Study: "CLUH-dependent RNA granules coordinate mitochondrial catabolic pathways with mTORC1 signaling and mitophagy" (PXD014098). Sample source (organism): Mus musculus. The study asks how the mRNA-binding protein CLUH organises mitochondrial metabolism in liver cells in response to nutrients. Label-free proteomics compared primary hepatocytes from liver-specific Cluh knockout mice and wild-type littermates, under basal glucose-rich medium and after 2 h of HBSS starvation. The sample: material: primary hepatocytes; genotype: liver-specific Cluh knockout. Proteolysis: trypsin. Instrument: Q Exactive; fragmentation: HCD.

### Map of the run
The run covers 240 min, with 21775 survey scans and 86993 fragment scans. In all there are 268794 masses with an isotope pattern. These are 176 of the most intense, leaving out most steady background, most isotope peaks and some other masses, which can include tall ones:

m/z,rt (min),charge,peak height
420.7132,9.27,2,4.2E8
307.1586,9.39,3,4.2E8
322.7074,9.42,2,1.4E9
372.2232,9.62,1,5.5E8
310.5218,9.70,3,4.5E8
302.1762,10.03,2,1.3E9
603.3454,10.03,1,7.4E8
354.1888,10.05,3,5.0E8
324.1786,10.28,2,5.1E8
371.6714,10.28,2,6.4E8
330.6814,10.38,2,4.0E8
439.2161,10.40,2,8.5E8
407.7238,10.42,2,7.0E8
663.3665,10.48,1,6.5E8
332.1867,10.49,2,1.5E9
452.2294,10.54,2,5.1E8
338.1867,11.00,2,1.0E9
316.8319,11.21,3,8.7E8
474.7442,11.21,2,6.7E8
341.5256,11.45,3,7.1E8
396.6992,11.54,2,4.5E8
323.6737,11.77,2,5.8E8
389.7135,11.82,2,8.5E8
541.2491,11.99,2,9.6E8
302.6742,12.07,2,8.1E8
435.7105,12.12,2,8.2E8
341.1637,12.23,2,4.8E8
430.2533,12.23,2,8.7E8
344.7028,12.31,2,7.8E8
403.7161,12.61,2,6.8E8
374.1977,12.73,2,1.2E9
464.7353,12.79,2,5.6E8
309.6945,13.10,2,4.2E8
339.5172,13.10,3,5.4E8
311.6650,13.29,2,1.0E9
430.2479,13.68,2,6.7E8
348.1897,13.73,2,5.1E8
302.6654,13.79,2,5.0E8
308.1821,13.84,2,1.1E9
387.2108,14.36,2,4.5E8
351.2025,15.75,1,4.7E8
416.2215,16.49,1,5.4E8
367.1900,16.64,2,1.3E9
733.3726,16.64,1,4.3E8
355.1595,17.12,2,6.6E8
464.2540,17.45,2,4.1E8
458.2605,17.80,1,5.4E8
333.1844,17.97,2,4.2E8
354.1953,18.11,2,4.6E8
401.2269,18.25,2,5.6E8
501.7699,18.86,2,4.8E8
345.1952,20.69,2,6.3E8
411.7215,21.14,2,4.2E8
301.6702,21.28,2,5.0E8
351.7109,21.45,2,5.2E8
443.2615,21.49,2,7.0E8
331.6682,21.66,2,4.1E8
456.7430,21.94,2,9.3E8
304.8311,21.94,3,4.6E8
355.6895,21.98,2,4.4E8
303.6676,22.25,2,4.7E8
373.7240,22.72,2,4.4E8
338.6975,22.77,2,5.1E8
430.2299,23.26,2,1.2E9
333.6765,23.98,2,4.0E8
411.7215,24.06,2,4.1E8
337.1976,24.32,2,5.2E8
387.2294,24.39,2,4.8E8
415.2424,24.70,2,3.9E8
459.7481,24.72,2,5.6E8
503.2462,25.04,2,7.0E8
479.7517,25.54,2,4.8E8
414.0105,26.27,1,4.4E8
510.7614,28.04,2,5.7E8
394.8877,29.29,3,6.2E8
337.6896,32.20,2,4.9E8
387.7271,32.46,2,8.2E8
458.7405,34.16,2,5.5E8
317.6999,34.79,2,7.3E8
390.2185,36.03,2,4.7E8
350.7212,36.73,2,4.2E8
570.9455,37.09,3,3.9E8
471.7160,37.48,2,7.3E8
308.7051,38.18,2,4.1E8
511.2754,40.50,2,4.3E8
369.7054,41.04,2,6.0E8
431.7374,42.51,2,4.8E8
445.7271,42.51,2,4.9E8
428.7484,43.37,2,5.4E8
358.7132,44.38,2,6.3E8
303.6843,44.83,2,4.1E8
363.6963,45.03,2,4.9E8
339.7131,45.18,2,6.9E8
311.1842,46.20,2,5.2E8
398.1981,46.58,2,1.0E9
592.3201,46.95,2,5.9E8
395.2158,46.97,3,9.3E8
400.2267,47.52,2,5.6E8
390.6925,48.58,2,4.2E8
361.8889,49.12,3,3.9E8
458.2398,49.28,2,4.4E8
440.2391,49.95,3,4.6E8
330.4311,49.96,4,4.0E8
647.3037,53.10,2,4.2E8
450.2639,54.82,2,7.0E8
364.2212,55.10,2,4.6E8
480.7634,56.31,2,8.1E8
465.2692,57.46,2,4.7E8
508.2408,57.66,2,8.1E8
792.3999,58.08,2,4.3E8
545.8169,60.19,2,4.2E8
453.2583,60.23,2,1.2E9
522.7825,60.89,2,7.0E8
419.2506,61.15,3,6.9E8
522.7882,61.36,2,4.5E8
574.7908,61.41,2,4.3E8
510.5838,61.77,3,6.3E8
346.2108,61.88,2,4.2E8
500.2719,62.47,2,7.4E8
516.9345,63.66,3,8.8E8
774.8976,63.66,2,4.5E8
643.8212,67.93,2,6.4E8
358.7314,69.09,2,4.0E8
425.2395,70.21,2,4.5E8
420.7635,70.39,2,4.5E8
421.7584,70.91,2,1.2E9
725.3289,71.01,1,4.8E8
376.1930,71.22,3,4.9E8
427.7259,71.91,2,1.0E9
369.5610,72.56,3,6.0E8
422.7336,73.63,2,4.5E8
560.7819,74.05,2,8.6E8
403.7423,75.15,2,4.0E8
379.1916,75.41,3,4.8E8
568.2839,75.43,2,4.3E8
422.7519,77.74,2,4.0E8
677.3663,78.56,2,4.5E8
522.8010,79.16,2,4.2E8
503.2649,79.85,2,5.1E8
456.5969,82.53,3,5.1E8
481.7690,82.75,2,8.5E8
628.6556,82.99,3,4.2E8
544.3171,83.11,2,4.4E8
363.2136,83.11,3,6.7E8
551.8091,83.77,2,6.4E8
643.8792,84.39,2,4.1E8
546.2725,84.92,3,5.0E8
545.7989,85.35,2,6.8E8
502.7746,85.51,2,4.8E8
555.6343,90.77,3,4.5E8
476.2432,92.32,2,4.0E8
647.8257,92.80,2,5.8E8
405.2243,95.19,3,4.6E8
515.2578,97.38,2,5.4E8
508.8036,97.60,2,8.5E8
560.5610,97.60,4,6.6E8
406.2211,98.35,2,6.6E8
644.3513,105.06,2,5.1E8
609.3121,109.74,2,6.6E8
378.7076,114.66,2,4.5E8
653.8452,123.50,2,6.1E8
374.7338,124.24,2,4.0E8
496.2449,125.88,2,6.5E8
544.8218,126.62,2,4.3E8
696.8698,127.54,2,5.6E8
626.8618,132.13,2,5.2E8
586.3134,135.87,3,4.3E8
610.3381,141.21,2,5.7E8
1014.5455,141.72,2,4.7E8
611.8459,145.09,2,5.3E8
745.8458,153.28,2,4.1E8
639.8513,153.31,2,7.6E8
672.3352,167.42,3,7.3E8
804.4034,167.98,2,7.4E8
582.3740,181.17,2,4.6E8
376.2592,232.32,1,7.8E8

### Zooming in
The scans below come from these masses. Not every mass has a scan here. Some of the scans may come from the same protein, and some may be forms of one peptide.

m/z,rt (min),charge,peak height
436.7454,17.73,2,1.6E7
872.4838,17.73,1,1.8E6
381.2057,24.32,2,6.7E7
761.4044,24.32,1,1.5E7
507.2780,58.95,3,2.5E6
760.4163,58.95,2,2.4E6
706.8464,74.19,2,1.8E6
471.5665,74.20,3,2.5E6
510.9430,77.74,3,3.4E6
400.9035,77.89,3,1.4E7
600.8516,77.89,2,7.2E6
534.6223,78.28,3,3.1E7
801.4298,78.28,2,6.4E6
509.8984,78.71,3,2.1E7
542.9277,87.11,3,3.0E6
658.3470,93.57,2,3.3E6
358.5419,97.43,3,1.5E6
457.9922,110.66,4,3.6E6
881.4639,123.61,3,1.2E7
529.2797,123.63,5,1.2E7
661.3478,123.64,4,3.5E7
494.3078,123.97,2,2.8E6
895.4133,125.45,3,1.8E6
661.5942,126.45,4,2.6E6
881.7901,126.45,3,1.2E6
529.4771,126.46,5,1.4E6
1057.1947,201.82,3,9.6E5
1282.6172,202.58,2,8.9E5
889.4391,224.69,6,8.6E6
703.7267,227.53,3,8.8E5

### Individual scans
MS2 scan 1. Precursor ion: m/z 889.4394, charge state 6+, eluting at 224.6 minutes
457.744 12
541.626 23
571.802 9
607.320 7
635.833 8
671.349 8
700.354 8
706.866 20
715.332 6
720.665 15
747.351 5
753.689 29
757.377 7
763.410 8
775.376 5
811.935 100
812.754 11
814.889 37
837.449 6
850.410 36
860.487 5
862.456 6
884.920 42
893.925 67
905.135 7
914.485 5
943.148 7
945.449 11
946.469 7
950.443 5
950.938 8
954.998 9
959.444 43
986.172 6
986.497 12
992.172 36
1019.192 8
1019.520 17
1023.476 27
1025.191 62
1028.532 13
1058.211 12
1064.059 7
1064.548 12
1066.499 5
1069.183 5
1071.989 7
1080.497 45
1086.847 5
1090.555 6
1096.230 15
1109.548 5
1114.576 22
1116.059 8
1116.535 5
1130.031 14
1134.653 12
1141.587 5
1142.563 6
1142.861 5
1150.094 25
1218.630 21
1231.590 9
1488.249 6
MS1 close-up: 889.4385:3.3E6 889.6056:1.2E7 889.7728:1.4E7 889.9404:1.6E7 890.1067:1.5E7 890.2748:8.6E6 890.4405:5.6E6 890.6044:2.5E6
Annotation: none made
Top hit: no reliable match

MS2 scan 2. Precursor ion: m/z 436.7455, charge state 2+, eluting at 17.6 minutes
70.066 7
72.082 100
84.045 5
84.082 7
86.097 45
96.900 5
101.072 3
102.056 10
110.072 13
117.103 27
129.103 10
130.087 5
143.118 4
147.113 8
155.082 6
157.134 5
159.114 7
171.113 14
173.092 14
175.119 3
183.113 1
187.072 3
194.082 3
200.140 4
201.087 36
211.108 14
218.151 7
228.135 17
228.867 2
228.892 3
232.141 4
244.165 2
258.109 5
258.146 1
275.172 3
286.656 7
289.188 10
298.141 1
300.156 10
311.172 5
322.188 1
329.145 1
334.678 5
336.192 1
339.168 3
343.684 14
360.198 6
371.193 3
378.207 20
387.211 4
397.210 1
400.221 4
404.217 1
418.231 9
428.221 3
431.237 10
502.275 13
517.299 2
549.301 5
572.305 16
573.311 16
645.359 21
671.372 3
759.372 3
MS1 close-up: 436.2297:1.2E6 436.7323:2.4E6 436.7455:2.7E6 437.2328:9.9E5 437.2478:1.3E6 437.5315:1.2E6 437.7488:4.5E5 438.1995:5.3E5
Annotation:
y1 +K: 147.11
y2 +A: 218.15
y3 +A: 289.19
y4 +E: 418.23
y5 +V: 517.30
y7 +GA: 645.36
y8(2+) +Q: 387.21
b2 +VQ: 228.14
y1-H2O: 129.10
y1-NH3: 130.09
y4-H2O: 400.22
y8-H2O(2+): 378.21
b2-NH3: 211.11
b4-NH3: 339.17
a2: 200.14
internal-AVE: 300.16
internal-AVEA: 371.19
immonium V: 72.08
immonium E-H2O: 84.05
immonium K-NH3: 84.08
immonium Q: 101.07
immonium E: 102.06
Top hit: VQGAVEAAK [confident]
Protein: Carboxypeptidase Q (Cpq, Q9WVJ3)

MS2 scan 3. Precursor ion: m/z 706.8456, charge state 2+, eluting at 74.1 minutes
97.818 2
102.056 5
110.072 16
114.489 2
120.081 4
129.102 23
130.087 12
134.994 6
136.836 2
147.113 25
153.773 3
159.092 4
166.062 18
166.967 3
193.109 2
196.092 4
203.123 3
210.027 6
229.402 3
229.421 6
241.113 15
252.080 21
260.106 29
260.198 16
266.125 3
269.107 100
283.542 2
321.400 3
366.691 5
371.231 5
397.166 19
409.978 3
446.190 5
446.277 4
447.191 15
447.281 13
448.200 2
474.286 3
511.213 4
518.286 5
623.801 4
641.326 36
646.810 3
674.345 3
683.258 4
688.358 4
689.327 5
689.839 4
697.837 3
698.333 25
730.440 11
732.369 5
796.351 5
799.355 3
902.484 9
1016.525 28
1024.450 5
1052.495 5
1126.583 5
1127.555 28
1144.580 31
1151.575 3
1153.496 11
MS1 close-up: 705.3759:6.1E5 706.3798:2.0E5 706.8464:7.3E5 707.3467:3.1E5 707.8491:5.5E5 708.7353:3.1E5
Annotation:
y1 +K: 147.11
y2 +L: 260.20
y4 +EE: 518.29
y6 +LV: 730.44
y8 +GD: 902.48
y9 +N: 1016.53
y10 +Q: 1144.58
y11(2+) +H: 641.33
b2 +MH: 269.11
b3 +Q: 397.17
b4 +N: 511.21
b6 +GD: 683.26
b7 +L: 796.35
b8(2+) +V: 448.20
b9 +E: 1024.45
b10 +E: 1153.50
y1-H2O: 129.10
y1-NH3: 130.09
y3-H2O: 371.23
y10-H2O: 1126.58
y10-NH3: 1127.56
a2: 241.11
prec-H2O(2+): 697.84
prec-NH3(2+): 698.33
internal-HQ: 266.13
immonium E: 102.06
immonium H: 110.07
Top hit: MHQNGDLVEELK [confident]
Protein: Glutaredoxin-related protein 5, mitochondrial (Glrx5, Q80Y14)

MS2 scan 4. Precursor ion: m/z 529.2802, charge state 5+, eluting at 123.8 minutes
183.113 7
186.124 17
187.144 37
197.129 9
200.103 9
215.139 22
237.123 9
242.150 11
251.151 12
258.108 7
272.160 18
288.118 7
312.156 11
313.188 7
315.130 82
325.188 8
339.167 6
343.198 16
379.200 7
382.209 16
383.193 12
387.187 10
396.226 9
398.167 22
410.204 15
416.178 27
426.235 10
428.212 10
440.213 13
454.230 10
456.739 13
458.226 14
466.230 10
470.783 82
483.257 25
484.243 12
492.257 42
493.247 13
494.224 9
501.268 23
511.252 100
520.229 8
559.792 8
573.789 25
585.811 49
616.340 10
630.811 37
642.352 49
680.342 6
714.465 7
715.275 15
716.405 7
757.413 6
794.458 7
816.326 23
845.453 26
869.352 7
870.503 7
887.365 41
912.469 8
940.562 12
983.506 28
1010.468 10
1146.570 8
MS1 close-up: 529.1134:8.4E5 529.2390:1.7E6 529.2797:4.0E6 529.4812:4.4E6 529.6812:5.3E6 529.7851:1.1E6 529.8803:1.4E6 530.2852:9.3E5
Annotation:
y6: 714.47
y8 +PE: 940.56
y8(2+): 470.78
y10(2+) +DD: 585.81
y11(2+) +L: 642.35
b2 +LH: 251.15
b8: 912.47
b8(2+): 456.74
b9 +A: 983.51
b9(2+): 492.26
b10 +Y: 1146.57
b10(2+): 573.79
b11(2+) +N: 630.81
b12(2+) +V: 680.34
b9-H2O(2+): 483.26
Top hit: LHGVRDYAAYNVLDDPELRQGIK [fairly confident]
Protein: Glutaredoxin-related protein 5, mitochondrial (Glrx5, Q80Y14)

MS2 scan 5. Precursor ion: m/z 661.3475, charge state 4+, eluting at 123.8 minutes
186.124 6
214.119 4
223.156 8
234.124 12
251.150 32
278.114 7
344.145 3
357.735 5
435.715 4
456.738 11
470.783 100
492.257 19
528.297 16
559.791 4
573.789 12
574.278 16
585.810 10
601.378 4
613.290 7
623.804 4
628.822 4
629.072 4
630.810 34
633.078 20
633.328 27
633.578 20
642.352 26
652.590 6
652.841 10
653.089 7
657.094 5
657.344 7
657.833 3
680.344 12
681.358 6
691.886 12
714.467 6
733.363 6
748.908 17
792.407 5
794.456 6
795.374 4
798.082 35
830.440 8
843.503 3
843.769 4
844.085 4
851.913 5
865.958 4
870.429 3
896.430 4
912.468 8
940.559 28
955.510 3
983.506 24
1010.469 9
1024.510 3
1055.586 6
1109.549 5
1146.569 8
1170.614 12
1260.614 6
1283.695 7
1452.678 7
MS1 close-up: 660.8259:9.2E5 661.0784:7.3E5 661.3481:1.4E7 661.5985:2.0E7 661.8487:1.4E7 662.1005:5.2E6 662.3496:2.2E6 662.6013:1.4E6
Same neutral mass as scan 4, at another charge and at about the same time. The peaks in common include scan 4's b10(2+), b11(2+), b12(2+), y6, y8, y8(2+), y10(2+) and y11(2+).
Annotation:
y5: 601.38
y6 +L: 714.47
y6(2+): 357.74
y7 +E: 843.50
y8 +P: 940.56
y8(2+): 470.78
y9 +D: 1055.59
y9(2+): 528.30
y10 +D: 1170.61
y10(2+): 585.81
y11 +L: 1283.70
y11(2+): 642.35
y12(2+) +V: 691.89
y13(2+) +N: 748.91
y14(2+) +Y: 830.44
y15(2+) +A: 865.96
y21(3+): 798.08
y22(3+) +H: 843.77
y22(4+): 633.08
b2 +LH: 251.15
b8: 912.47
b8(2+): 456.74
b9 +A: 983.51
b9(2+): 492.26
b10 +Y: 1146.57
b10(2+): 573.79
b11 +N: 1260.61
b11(2+): 630.81
b12(2+) +V: 680.34
b15(2+) +LDD: 851.91
a2: 223.16
a9: 955.51
prec-NH3(4+): 657.09
internal-NV-CO: 186.12
internal-NV: 214.12
internal-YN: 278.11
internal-LDD: 344.15
y22(4+)+i: 633.33
y22(4+)+2i: 633.58
prec-NH3(4+)+i: 657.34
Top hit: LHGVRDYAAYNVLDDPELRQGIK [confident]
Protein: Glutaredoxin-related protein 5, mitochondrial (Glrx5, Q80Y14)

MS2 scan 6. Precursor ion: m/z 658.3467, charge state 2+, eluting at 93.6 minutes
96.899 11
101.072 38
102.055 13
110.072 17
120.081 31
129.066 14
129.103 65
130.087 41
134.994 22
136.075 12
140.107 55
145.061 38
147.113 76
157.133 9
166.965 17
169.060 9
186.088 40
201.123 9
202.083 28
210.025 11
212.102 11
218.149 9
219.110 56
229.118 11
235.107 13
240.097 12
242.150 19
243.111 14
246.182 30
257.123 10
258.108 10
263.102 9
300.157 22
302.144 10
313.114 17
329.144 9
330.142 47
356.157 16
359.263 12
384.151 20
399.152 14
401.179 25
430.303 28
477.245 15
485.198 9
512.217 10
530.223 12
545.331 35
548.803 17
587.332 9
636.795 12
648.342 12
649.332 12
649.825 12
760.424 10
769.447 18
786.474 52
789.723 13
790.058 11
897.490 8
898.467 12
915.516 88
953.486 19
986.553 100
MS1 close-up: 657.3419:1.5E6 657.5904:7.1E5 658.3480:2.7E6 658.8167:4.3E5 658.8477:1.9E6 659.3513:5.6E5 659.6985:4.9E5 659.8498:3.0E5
Annotation:
y1 +K: 147.11
y2 +V: 246.18
y3 +L: 359.26
y4 +A: 430.30
y5 +D: 545.33
y7 +QL: 786.47
y8 +E: 915.52
y9 +A: 986.55
b2 +SG: 145.06
b3 +G: 202.08
b4 +Q: 330.14
b5 +A: 401.18
b6 +E: 530.22
y1-H2O: 129.10
y1-NH3: 130.09
y7-NH3: 769.45
y10-H2O(2+): 548.80
b4-NH3: 313.11
b5-NH3: 384.15
a4: 302.14
internal-GQ: 186.09
internal-LD-CO: 201.12
internal-LD: 229.12
internal-EQ-H2O: 240.10
internal-QL: 242.15
internal-GGQ: 243.11
internal-GQA: 257.12
internal-EQ: 258.11
internal-LDA: 300.16
internal-QAE: 329.14
immonium Q: 101.07
immonium E: 102.06
Top hit: SGGQAEQLDALVK [confident]
Protein: Glutaredoxin-related protein 5, mitochondrial (Glrx5, Q80Y14)

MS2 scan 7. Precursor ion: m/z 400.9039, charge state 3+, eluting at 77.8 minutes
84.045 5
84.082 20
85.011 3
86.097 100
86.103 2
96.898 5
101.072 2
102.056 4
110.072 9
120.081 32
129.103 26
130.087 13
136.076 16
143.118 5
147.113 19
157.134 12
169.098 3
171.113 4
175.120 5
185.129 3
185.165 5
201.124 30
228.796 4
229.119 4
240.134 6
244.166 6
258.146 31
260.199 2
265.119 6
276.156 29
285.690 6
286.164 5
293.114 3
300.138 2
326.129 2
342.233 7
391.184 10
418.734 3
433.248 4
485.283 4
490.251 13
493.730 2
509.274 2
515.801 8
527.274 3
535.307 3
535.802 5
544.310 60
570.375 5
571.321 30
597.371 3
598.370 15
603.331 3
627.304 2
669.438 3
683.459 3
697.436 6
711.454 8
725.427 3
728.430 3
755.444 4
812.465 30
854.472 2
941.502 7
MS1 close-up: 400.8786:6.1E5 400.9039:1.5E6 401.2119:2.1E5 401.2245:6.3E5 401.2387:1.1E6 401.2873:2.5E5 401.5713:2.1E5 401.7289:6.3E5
Annotation:
y1 +K: 147.11
y2 +E: 276.16
y3 +D: 391.18
y4 +V: 490.25
y5 +L: 603.33
y9(2+): 515.80
y10(2+) +G: 544.31
b2 +LG: 171.11
b6: 598.37
b7 +L: 711.45
y1-H2O: 129.10
y1-NH3: 130.09
y2-H2O: 258.15
y10-H2O(2+): 535.31
y10-NH3(2+): 535.80
a2: 143.12
a6: 570.38
a7: 683.46
internal-AL-CO: 157.13
internal-AL: 185.13
immonium E-H2O: 84.05
immonium K-NH3: 84.08
immonium L/I: 86.10
immonium E: 102.06
Top hit: LGIRSALVDEK [confident]
Protein: Glutaredoxin-related protein 5, mitochondrial (Glrx5, Q80Y14)

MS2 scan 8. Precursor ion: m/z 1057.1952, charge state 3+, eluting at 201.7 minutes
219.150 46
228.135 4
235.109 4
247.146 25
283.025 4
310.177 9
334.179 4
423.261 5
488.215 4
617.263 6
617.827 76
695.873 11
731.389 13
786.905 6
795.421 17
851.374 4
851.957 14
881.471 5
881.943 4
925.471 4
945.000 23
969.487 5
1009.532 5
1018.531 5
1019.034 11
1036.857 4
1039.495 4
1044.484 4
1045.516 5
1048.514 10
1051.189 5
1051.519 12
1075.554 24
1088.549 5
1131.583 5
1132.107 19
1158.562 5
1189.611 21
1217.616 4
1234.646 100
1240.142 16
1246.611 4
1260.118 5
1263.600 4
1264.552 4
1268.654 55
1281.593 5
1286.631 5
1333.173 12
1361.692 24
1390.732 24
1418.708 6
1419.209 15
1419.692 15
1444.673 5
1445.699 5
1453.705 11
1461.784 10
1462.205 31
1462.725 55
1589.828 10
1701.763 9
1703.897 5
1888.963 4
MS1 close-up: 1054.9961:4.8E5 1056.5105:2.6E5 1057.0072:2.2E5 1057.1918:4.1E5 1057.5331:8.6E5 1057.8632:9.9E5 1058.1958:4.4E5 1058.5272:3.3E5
Annotation:
y2 +YK: 310.18
y3 +L: 423.26
y8: 1009.53
y11 +PGA: 1234.65
y11(2+): 617.83
y13 +GV: 1390.73
y13(2+): 695.87
y14 +A: 1461.78
y14(2+): 731.39
y15 +Q: 1589.83
y15(2+): 795.42
y16(2+) +I: 851.96
y17 +W: 1888.96
y17(2+): 945.00
y18(2+) +F: 1018.53
y19(2+) +N: 1075.55
y20(2+) +I: 1132.11
y21(2+) +D: 1189.61
y22(2+) +T: 1240.14
y23(2+) +G: 1268.65
y24(2+) +E: 1333.17
y25(2+) +G: 1361.69
y26(2+) +N: 1418.71
y27(2+) +S: 1462.21
b2 +VF: 247.15
b3 +S: 334.18
b12: 1281.59
y11-NH3: 1217.62
y15-NH3(2+): 786.91
y23-NH3(2+): 1260.12
y27-NH3(2+): 1453.71
b5-NH3: 488.22
b6-NH3: 617.26
b12-NH3: 1264.55
a2: 219.15
prec-H2O(3+): 1051.19
prec-NH3(3+): 1051.52
internal-IN: 228.14
internal-FS: 235.11
y26(2+)+i: 1419.21
Top hit: VFSNGEGTDINFWIQAGVPGASLRDDLYK [confident]
Protein: Carboxypeptidase Q (Cpq, Q9WVJ3)

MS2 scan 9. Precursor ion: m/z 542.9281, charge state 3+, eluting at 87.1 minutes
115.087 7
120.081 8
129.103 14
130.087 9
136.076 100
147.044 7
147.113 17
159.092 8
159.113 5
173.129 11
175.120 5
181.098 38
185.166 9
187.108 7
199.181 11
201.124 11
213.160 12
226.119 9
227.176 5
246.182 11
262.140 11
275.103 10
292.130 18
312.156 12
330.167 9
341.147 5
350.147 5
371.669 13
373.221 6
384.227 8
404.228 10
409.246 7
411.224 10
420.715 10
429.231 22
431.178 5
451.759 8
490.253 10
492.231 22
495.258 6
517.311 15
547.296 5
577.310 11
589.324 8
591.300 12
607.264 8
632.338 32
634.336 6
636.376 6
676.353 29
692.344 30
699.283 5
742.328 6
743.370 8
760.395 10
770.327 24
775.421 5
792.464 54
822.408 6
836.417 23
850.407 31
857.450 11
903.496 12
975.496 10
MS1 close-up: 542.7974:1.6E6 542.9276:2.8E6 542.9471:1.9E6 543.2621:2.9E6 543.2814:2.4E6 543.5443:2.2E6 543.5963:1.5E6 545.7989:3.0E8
Annotation:
y1 +R: 175.12
y3 +QT: 404.23
y4 +L: 517.31
y5 +D: 632.34
y6 +Q: 760.40
y7 +P: 857.45
y7(2+): 429.23
b5: 607.26
b6 +Y: 770.33
y6-NH3: 743.37
y7-NH3(2+): 420.72
a6: 742.33
internal-PQD: 341.15
internal-PDH: 350.15
immonium Y: 136.08
immonium W: 159.09
Top hit: APDHWYPQDLQTR [confident]
Protein: Glutathione S-transferase theta-3 (Gstt3, Q99L20)
Further peaks fit a co-eluting peptide: GGIRYSTDVSVDEVK (3+, m/z 542.28): y1 147.11, y2 246.18, y4 490.25, y5 589.32, b6 634.34, y6 676.35, y7 775.42, b8 850.41

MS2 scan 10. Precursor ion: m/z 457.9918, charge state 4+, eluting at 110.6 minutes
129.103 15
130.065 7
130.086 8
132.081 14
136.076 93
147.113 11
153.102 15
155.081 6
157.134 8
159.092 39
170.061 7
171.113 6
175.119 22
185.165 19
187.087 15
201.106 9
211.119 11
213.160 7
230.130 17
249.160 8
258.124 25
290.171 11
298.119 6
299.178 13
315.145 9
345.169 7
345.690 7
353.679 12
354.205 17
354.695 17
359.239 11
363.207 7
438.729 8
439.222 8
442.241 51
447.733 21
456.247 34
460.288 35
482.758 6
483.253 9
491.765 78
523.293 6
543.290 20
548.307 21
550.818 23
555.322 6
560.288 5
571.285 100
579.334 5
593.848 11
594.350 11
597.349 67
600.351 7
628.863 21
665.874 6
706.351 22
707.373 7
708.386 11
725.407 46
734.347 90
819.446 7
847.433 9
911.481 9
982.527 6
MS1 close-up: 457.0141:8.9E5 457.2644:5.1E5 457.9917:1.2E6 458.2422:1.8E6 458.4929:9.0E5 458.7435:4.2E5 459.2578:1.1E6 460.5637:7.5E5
Annotation:
y1 +R: 175.12
y3 +AL: 359.24
y4 +T: 460.29
y5 +H: 597.35
y5(2+): 299.18
y6 +Q: 725.41
y6(2+): 363.21
y7 +W: 911.48
y7(2+): 456.25
y8 +A: 982.53
y8(2+): 491.77
y9(2+) +L: 548.31
b4: 442.24
b5 +E: 571.29
b6 +Y: 734.35
b7 +L: 847.43
y5-H2O: 579.33
y5-H2O(2+): 290.17
y6-NH3: 708.39
y6-H2O(2+): 354.21
y6-NH3(2+): 354.70
y7-NH3(2+): 447.73
y8-H2O(2+): 482.76
y8-NH3(2+): 483.25
b2-NH3: 211.12
a5: 543.29
a6: 706.35
internal-AW-CO: 230.13
internal-AW: 258.12
internal-WQ: 315.15
immonium Y: 136.08
immonium W: 159.09
Top hit: ARVDEYLAWQHTALR [confident]
Protein: Glutathione S-transferase theta-3 (Gstt3, Q99L20)

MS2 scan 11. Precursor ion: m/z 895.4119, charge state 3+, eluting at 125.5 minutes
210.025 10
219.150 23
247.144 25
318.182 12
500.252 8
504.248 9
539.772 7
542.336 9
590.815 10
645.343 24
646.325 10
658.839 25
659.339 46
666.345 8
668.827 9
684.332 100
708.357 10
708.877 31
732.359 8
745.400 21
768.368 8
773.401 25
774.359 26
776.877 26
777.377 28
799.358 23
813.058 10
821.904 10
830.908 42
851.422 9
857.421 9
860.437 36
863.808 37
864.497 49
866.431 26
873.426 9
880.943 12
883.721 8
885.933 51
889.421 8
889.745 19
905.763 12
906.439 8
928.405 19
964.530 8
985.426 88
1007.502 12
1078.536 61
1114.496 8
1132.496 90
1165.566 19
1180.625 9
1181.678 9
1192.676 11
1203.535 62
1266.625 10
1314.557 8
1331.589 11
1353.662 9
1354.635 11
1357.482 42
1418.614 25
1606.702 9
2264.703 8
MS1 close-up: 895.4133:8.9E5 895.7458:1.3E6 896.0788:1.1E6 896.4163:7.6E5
Annotation:
y4: 500.25
y6 +PS: 684.33
y7 +D: 799.36
y8 +E: 928.41
y9 +G: 985.43
y10 +F: 1132.50
y11 +A: 1203.54
y12 +Q: 1331.59
y13 +S: 1418.61
y15 +ST: 1606.70
b5: 646.33
b6 +V: 745.40
b7 +D: 860.44
b8 +F: 1007.50
b8(2+): 504.25
b9 +A: 1078.54
b9(2+): 539.77
b10 +S: 1165.57
b11 +T: 1266.63
b12 +S: 1353.66
b14(2+) +QA: 776.88
y10-H2O: 1114.50
y12-NH3: 1314.56
b13-H2O(2+): 732.36
b14-NH3(2+): 768.37
prec-H2O(3+): 889.42
prec-NH3(3+): 889.75
b14(2+)+i: 777.38
Top hit: FNRDLVDFASTSQAFGEDPSSHEK [confident]
Protein: Calmin (Clmn, Q8C5W0)

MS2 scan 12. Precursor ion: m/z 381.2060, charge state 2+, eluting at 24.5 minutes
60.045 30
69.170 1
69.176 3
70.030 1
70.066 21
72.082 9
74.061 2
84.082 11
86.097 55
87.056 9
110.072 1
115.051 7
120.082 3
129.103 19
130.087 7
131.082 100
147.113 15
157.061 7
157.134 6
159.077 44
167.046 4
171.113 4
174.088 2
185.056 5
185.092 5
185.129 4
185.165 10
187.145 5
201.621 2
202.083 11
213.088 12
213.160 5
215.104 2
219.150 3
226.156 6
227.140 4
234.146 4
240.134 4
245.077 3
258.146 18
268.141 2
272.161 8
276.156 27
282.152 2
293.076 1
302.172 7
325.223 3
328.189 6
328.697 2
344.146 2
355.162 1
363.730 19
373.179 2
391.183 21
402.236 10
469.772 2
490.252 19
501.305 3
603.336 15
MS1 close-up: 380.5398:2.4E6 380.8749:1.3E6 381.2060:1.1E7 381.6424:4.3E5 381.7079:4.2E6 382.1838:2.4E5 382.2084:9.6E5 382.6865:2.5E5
Relative to scan 7, this peptide measures about 439.29 Da lighter. Recurring here: scan 7's y1, y2, y3, y4 and y5. Moved by the same mass: that scan's b6 to 159.08 (b2 here), b7 to 272.16 (b3 here).
Annotation:
y1 +K: 147.11
y2 +E: 276.16
y3 +D: 391.18
y4 +V: 490.25
y5 +L: 603.34
y5(2+): 302.17
b2 +SA: 159.08
b3 +L: 272.16
y1-H2O: 129.10
y1-NH3: 130.09
y2-H2O: 258.15
a1: 60.05
a2: 131.08
internal-AL-CO: 157.13
internal-AL: 185.13
internal-LV-CO: 185.17
internal-LV: 213.16
internal-VD: 215.10
internal-DE: 245.08
internal-LVD: 328.19
internal-VDE: 344.15
immonium V: 72.08
immonium K-NH3: 84.08
immonium L/I: 86.10
Top hit: SALVDEK [confident]
Protein: Glutaredoxin-related protein 5, mitochondrial (Glrx5, Q80Y14)

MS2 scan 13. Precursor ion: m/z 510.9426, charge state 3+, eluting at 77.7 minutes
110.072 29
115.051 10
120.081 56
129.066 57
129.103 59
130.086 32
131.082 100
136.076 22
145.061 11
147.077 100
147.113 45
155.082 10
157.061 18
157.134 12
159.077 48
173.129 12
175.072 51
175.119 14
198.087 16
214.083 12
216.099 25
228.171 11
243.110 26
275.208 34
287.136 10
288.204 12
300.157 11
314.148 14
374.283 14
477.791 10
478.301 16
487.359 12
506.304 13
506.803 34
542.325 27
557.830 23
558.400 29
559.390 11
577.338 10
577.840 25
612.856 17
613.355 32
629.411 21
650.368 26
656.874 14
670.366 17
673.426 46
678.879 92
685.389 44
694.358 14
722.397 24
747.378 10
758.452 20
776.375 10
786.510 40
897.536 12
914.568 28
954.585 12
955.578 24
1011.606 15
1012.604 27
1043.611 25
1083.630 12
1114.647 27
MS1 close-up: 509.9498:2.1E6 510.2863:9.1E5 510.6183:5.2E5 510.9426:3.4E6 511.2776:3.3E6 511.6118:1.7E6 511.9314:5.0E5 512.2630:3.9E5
Annotation:
y1 +K: 147.11
y2 +K: 275.21
y4 +LV: 487.36
y5 +A: 558.40
y6 +D: 673.43
y7 +L: 786.51
y8 +Q: 914.57
y9 +E: 1043.61
y10 +A: 1114.65
y10(2+): 557.83
y12(2+) +GQ: 650.37
y13(2+) +G: 678.88
y14(2+) +S: 722.40
b2 +SS: 175.07
y1-H2O: 129.10
y1-NH3: 130.09
y8-NH3: 897.54
y11-H2O(2+): 612.86
y13-NH3(2+): 670.37
b2-H2O: 157.06
b3-H2O: 214.08
a2: 147.08
internal-GG: 115.05
internal-SG: 145.06
internal-VK: 228.17
internal-GGQ: 243.11
internal-LDA: 300.16
internal-GGQA: 314.15
Top hit: SSGGQAEQLDALVKK [confident]
Protein: Glutaredoxin-related protein 5, mitochondrial (Glrx5, Q80Y14)

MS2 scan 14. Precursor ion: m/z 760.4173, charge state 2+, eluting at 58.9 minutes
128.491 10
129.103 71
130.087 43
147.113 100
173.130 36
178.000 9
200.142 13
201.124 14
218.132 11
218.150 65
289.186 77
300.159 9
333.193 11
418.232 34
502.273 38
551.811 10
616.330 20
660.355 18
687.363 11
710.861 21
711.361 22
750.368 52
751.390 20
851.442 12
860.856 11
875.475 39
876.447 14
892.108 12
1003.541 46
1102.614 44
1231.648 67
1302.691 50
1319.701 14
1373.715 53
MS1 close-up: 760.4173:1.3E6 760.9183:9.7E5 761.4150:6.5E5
Against scan 2, the neutral mass is about 647.34 Da heavier. Recurring here: that scan's y1, y2, y3 and y4. Moved by the same mass: that scan's b2 to 875.48 (b7 here).
Annotation:
y1 +K: 147.11
y2 +A: 218.15
y3 +A: 289.19
y4 +E: 418.23
y12: 1319.70
y12(2+): 660.36
b2 +TV: 201.12
b7: 875.48
b9 +GA: 1003.54
b9(2+): 502.27
b10 +V: 1102.61
b10(2+): 551.81
b11 +E: 1231.65
b11(2+): 616.33
b12 +A: 1302.69
b13 +A: 1373.72
b13(2+): 687.36
y1-H2O: 129.10
y1-NH3: 130.09
y2-H2O: 200.14
a2: 173.13
internal-AVE: 300.16
Top hit: TVQYRVQGAVEAAK [confident]
Protein: Carboxypeptidase Q (Cpq, Q9WVJ3)

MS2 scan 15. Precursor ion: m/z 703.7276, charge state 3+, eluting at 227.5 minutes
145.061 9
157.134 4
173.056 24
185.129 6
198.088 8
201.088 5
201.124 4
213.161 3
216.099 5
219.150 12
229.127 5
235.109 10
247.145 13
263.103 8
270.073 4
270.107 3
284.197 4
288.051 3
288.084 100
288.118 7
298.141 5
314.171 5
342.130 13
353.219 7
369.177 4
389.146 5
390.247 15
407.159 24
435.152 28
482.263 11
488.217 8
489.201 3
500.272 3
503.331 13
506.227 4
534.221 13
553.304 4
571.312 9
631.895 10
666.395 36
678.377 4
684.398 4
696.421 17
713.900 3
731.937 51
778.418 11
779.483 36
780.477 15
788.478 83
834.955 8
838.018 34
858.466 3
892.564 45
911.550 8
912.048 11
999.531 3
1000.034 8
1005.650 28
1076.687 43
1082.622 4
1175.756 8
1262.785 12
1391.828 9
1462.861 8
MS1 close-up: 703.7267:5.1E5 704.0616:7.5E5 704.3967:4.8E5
Annotation:
y3 +SRK: 390.25
y4 +L: 503.33
y5 +Y: 666.40
y6 +L: 779.48
y7 +L: 892.56
y8 +I: 1005.65
y9 +A: 1076.69
y10 +V: 1175.76
y11 +S: 1262.79
y11(2+): 631.90
y12 +E: 1391.83
y12(2+): 696.42
y13 +A: 1462.86
y13(2+): 731.94
y14(2+) +L: 788.48
y15(2+) +V: 838.02
y16(2+) +F: 911.55
b2 +DG: 173.06
b3 +D: 288.08
b4 +F: 435.15
b5 +V: 534.22
b3-H2O: 270.07
a2: 145.06
a4: 407.16
a5: 506.23
internal-LA-CO: 157.13
internal-LA: 185.13
internal-AE: 201.09
internal-LS: 201.12
internal-VL: 213.16
internal-FV-CO: 219.15
internal-DF-CO: 235.11
internal-FV: 247.15
internal-DF: 263.10
internal-AES-H2O: 270.11
internal-VLA: 284.20
internal-AES: 288.12
internal-LAE: 314.17
y16(2+)+i: 912.05
Top hit: DGDFVLAESVAILLYLSRK [confident]
Protein: Glutathione S-transferase theta-3 (Gstt3, Q99L20)

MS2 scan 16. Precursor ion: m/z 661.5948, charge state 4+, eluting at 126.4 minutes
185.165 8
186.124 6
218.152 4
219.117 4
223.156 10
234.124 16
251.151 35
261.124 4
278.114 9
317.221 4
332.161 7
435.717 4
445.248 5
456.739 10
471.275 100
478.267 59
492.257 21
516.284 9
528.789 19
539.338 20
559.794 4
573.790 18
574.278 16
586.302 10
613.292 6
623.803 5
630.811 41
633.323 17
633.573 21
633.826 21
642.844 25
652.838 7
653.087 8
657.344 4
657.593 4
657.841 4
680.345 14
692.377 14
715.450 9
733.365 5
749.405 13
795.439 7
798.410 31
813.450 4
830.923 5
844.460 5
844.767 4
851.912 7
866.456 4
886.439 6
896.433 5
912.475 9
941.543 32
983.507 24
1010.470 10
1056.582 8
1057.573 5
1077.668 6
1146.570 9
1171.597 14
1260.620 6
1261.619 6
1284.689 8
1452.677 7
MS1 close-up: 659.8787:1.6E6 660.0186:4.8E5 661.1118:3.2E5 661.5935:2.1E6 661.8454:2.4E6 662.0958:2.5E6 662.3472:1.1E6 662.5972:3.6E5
Against scan 4, this peptide measures about 0.99 Da heavier. Recurring here: scan 4's b8, b8(2+), b9, b9(2+), b10, b10(2+), b11(2+) and b12(2+). Moved by the same mass, divided by the ion's charge: scan 4's y6 to 715.45, y8 to 941.54, y8(2+) to 471.28, y10(2+) to 586.30, y11(2+) to 642.84.
Annotation:
y3 +GIK: 317.22
y6 +LRQ(deam): 715.45
y8 +PE: 941.54
y8(2+): 471.28
y9(2+) +D: 528.79
y10 +D: 1171.60
y10(2+): 586.30
y11 +L: 1284.69
y11(2+): 642.84
y12(2+) +V: 692.38
y13(2+) +N: 749.41
y15(2+) +AY: 866.46
y21(3+): 798.41
y22(4+) +H: 633.32
b2 +LH: 251.15
b8: 912.48
b8(2+): 456.74
b9 +A: 983.51
b9(2+): 492.26
b10 +Y: 1146.57
b10(2+): 573.79
b11 +N: 1260.62
b11(2+): 630.81
b12(2+) +V: 680.35
b15(2+) +LDD: 851.91
a2: 223.16
prec-NH3(4+): 657.34
internal-YN: 278.11
y22(4+)+i: 633.57
y22(4+)+2i: 633.83
prec-NH3(4+)+i: 657.59
prec-NH3(4+)+2i: 657.84
b11+i: 1261.62
Top hit: LHGVRDYAAYNVLDDPELRQ(deam)GIK [fairly confident]
Protein: Glutaredoxin-related protein 5, mitochondrial (Glrx5, Q80Y14)

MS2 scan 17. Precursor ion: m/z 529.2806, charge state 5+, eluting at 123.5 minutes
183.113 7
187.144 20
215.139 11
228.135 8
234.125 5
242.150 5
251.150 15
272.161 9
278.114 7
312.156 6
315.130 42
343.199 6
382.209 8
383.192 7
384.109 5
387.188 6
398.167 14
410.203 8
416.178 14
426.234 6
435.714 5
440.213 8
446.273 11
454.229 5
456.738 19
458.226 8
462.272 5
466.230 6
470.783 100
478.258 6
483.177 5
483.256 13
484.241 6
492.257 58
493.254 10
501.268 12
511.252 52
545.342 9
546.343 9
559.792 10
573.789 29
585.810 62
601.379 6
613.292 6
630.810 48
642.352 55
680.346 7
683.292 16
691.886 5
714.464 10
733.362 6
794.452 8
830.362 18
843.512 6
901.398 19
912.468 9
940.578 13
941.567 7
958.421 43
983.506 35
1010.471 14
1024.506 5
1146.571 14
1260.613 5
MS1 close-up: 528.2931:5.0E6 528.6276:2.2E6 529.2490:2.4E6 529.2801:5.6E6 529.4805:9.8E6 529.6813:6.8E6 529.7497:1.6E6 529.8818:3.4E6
Same precursor as scan 4 and at about the same time. The peaks in common include that scan's b10, b10(2+), b11(2+), b12(2+), y6, y8(2+), y10(2+) and y11(2+).
Annotation:
y5: 601.38
y6 +L: 714.46
y7 +E: 843.51
y8(2+) +P: 470.78
y10(2+) +DD: 585.81
y11(2+) +L: 642.35
y12(2+) +V: 691.89
b2 +LH: 251.15
b8: 912.47
b8(2+): 456.74
b9 +A: 983.51
b9(2+): 492.26
b10 +Y: 1146.57
b10(2+): 573.79
b11 +N: 1260.61
b11(2+): 630.81
b12(2+) +V: 680.35
y8-NH3(2+): 462.27
b9-H2O(2+): 483.26
internal-YN: 278.11
Top hit: LHGVRDYAAYNVLDDPELRQGIK [confident]
Protein: Glutaredoxin-related protein 5, mitochondrial (Glrx5, Q80Y14)

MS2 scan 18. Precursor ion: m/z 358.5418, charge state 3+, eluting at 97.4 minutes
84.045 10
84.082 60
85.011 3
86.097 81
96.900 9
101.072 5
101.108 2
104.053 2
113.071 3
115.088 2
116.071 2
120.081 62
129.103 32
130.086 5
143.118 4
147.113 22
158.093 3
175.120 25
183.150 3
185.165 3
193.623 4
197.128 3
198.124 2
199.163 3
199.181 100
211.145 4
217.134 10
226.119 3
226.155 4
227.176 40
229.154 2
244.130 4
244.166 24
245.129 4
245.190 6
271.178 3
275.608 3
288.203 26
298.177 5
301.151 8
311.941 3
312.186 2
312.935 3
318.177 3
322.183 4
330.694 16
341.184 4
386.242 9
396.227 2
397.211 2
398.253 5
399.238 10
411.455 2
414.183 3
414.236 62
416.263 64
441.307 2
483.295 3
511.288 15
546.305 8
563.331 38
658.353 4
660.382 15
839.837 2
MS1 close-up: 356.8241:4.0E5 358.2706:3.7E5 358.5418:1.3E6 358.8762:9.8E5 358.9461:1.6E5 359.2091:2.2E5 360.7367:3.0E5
Annotation:
y1 +R: 175.12
y2 +L: 288.20
y3 +Q: 416.26
y4 +F: 563.33
y5 +P: 660.38
y5(2+): 330.69
b2 +KN(deam): 244.13
b3 +G: 301.15
b4 +I: 414.24
b5 +P: 511.29
b6 +F: 658.35
y1-NH3: 158.09
y2-NH3: 271.18
y3-H2O: 398.25
y3-NH3: 399.24
y4-NH3: 546.31
y5-NH3(2+): 322.18
b2-H2O: 226.12
b4-H2O: 396.23
b4-NH3: 397.21
a1: 101.11
a4: 386.24
a5: 483.30
internal-IP-CO: 183.15
internal-IP: 211.15
internal-PF-CO: 217.13
internal-PF: 245.13
immonium Q-NH3: 84.05
immonium K-NH3: 84.08
immonium L/I: 86.10
immonium Q: 101.07
immonium F: 120.08
Top hit: KN(deam)GIPFQLR [confident]
Protein: Glutathione S-transferase theta-3 (Gstt3, Q99L20)

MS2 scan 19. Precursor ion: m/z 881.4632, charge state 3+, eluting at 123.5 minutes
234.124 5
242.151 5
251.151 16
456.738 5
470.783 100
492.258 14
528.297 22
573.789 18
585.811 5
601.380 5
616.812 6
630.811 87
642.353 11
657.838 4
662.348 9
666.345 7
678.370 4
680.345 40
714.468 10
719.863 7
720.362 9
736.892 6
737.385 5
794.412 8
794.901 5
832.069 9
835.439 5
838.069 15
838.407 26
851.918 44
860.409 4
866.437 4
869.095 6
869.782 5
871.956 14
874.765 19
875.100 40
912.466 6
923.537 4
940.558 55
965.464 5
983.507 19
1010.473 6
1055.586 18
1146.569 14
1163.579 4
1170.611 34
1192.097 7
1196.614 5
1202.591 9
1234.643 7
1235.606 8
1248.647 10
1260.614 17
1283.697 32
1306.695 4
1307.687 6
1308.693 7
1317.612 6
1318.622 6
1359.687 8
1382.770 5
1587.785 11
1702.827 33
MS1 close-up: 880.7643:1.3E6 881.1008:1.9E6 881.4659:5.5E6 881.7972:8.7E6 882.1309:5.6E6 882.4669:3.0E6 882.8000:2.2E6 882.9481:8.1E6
Same neutral mass as scan 17, at another charge and at about the same time. The peaks in common include that scan's b11, b11(2+), b12(2+), y5, y6, y8(2+), y10(2+) and y11(2+).
Annotation:
y5: 601.38
y6 +L: 714.47
y8 +PE: 940.56
y8(2+): 470.78
y9 +D: 1055.59
y9(2+): 528.30
y10 +D: 1170.61
y10(2+): 585.81
y11 +L: 1283.70
y11(2+): 642.35
y12 +V: 1382.77
y21(2+): 1196.61
b2 +LH: 251.15
b6: 678.37
b8 +YA: 912.47
b8(2+): 456.74
b9 +A: 983.51
b9(2+): 492.26
b10 +Y: 1146.57
b10(2+): 573.79
b11 +N: 1260.61
b11(2+): 630.81
b12 +V: 1359.69
b12(2+): 680.35
b13(2+) +L: 736.89
b14 +D: 1587.79
b15 +D: 1702.83
b15(2+): 851.92
b20(2+): 1163.58
b21(2+) +G: 1192.10
b22(2+) +I: 1248.65
y8-NH3: 923.54
Top hit: LHGVRDYAAYNVLDDPELRQGIK [confident]
Protein: Glutaredoxin-related protein 5, mitochondrial (Glrx5, Q80Y14)

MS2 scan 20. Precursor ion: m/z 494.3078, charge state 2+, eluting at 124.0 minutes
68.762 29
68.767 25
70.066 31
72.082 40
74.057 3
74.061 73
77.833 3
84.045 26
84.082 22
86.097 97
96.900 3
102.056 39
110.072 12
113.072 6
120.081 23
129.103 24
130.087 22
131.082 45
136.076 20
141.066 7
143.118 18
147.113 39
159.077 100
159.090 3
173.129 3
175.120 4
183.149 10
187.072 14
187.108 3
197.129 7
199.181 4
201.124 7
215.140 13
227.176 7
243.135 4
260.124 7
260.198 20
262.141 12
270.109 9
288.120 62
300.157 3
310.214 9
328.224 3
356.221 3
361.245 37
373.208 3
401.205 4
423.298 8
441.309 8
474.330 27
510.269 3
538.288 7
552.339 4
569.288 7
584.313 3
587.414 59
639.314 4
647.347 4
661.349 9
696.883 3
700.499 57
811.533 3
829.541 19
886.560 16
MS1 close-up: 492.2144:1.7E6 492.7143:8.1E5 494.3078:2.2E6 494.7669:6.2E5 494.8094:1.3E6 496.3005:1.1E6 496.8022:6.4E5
Annotation:
y1 +K: 147.11
y2 +L: 260.20
y3 +T: 361.25
y4 +L: 474.33
y5 +L: 587.41
y6 +I: 700.50
y7 +E: 829.54
y8 +G: 886.56
b2 +TG: 159.08
b3 +E: 288.12
b4 +I: 401.21
y1-H2O: 129.10
y1-NH3: 130.09
y7-H2O: 811.53
b2-H2O: 141.07
b3-H2O: 270.11
a1: 74.06
a2: 131.08
a3: 260.12
a4: 373.21
internal-GE: 187.07
internal-LT-H2O: 197.13
internal-IL-CO: 199.18
internal-LT: 215.14
internal-IL: 227.18
internal-EI: 243.14
internal-GEI: 300.16
internal-LLT-H2O: 310.21
internal-LLT: 328.22
internal-EIL: 356.22
internal-ILLT: 441.31
immonium E-H2O: 84.05
immonium K-NH3: 84.08
immonium L/I: 86.10
immonium E: 102.06
Top hit: TGEILLTLK [confident]
Protein: Toll-like receptor 2 (Tlr2, Q9QUN7)

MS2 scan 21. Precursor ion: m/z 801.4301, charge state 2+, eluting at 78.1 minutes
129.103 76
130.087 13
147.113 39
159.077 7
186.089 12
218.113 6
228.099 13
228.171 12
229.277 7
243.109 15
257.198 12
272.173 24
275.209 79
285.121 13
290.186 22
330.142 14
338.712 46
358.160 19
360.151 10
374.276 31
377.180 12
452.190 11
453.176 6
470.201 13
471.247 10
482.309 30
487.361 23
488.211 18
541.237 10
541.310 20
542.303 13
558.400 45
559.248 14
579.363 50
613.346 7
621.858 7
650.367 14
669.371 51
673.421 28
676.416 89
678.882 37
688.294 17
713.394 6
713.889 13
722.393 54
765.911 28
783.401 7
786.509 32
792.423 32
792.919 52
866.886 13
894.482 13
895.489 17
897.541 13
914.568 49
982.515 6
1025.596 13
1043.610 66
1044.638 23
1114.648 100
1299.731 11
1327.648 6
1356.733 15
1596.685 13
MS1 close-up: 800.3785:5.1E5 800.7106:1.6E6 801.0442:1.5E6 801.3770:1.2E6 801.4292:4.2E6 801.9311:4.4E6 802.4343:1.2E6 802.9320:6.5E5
Relative to scan 13, this peptide measures about 71.04 Da heavier. The peaks in common include that scan's y6, y7, y8, y9, y10, y12(2+), y13(2+) and y14(2+).
Annotation:
y1 +K: 147.11
y2 +K: 275.21
y3 +V: 374.28
y4 +L: 487.36
y5 +A: 558.40
y6 +D: 673.42
y7 +L: 786.51
y8 +Q: 914.57
y9 +E: 1043.61
y10 +A: 1114.65
y11(2+) +Q: 621.86
y12 +G: 1299.73
y12(2+): 650.37
y13(2+) +G: 678.88
y14(2+) +S: 722.39
y15(2+) +S: 765.91
b2 +AS: 159.08
b5 +SGG: 360.15
b6 +Q: 488.21
b7 +A: 559.25
b8 +E: 688.29
b14: 1327.65
y1-H2O: 129.10
y1-NH3: 130.09
y2-H2O: 257.20
y8-NH3: 897.54
y9-H2O: 1025.60
y11-NH3(2+): 613.35
y14-H2O(2+): 713.39
y14-NH3(2+): 713.89
b3-H2O: 228.10
b4-H2O: 285.12
b6-H2O: 470.20
b7-H2O: 541.24
a3: 218.11
prec-H2O(2+): 792.42
prec-NH3(2+): 792.92
internal-GQ: 186.09
internal-VK: 228.17
internal-GGQ: 243.11
internal-SGGQ: 330.14
Top hit: ASSGGQAEQLDALVKK [confident]
Protein: Glutaredoxin-related protein 5, mitochondrial (Glrx5, Q80Y14)

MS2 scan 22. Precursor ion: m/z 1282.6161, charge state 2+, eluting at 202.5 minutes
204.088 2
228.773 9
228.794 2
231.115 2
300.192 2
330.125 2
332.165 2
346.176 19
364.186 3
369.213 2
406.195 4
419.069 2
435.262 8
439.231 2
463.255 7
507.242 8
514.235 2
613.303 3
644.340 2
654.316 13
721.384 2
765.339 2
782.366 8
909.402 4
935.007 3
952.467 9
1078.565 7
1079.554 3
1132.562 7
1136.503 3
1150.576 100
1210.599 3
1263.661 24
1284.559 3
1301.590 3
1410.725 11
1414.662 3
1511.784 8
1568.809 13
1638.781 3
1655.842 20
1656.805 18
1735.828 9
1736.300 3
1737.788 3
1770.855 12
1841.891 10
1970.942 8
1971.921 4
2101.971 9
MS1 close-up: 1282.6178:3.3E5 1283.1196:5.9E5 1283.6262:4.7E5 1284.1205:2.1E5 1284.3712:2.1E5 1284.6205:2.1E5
Annotation:
y4: 406.20
y5 +T: 507.24
y6 +F: 654.32
y7 +Q: 782.37
y9 +GL: 952.47
y11 +PT: 1150.58
y12 +L: 1263.66
y13 +F: 1410.73
y14 +T: 1511.78
y15 +G: 1568.81
y16 +S: 1655.84
y17 +D: 1770.86
y18 +A: 1841.89
y19 +E: 1970.94
y20 +M: 2101.97
b3 +YSL: 364.19
b4 +V: 463.26
b8: 909.40
b12: 1301.59
b13 +L: 1414.66
y7-NH3: 765.34
y11-H2O: 1132.56
y16-NH3: 1638.78
b3-H2O: 346.18
b11-H2O: 1136.50
a4: 435.26
internal-VM: 231.12
internal-SLV: 300.19
internal-LPTG: 369.21
internal-PTGLQF: 644.34
Top hit: YSLVMEADSGTFLPTGLQFTGSDK [confident]
Protein: Carboxypeptidase Q (Cpq, Q9WVJ3)

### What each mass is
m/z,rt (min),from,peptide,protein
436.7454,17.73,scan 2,VQGAVEAAK,Cpq
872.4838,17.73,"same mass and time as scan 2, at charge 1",VQGAVEAAK,Cpq
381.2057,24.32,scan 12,SALVDEK,Glrx5
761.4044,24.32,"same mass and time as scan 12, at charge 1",SALVDEK,Glrx5
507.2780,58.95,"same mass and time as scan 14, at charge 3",TVQYRVQGAVEAAK,Cpq
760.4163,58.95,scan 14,TVQYRVQGAVEAAK,Cpq
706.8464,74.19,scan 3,MHQNGDLVEELK,Glrx5
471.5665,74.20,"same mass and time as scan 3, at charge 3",MHQNGDLVEELK,Glrx5
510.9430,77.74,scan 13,SSGGQAEQLDALVKK,Glrx5
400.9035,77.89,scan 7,LGIRSALVDEK,Glrx5
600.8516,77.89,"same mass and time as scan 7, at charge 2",LGIRSALVDEK,Glrx5
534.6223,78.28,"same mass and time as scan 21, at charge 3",ASSGGQAEQLDALVKK,Glrx5
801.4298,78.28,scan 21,ASSGGQAEQLDALVKK,Glrx5
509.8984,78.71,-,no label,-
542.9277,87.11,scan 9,APDHWYPQDLQTR,Gstt3
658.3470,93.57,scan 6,SGGQAEQLDALVK,Glrx5
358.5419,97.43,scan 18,KN(deam)GIPFQLR,Gstt3
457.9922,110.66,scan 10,ARVDEYLAWQHTALR,Gstt3
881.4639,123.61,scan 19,LHGVRDYAAYNVLDDPELRQGIK,Glrx5
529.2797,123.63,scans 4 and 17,LHGVRDYAAYNVLDDPELRQGIK,Glrx5
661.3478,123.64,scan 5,LHGVRDYAAYNVLDDPELRQGIK,Glrx5
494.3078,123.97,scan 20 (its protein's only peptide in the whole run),TGEILLTLK,Tlr2 (rests on one peptide)
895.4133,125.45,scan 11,FNRDLVDFASTSQAFGEDPSSHEK,Clmn
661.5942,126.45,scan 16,LHGVRDYAAYNVLDDPELRQ(deam)GIK,Glrx5
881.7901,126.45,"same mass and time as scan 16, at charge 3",LHGVRDYAAYNVLDDPELRQ(deam)GIK,Glrx5
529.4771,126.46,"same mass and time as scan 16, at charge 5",LHGVRDYAAYNVLDDPELRQ(deam)GIK,Glrx5
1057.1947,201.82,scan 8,VFSNGEGTDINFWIQAGVPGASLRDDLYK,Cpq
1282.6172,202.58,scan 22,YSLVMEADSGTFLPTGLQFTGSDK,Cpq
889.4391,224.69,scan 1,no label,-
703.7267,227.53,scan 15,DGDFVLAESVAILLYLSRK,Gstt3

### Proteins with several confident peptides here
- Scans 2, 8, 14 and 22: 4 peptides of Carboxypeptidase Q (Cpq, Q9WVJ3). These scans cover residues 181-194, 355-378 and 398-426 of its 470 residues.
- Scans 3, 4, 5, 6, 7, 12, 13, 16, 17, 19 and 21: 7 peptides of Glutaredoxin-related protein 5, mitochondrial (Glrx5, Q80Y14). These scans cover residues 32-47, 75-97, 124-135 and 137-147 of its 152 residues.
- Scans 9, 10, 15 and 18: 4 peptides of Glutathione S-transferase theta-3 (Gstt3, Q99L20). These scans cover residues 23-31, 59-77 and 80-107 of its 241 residues.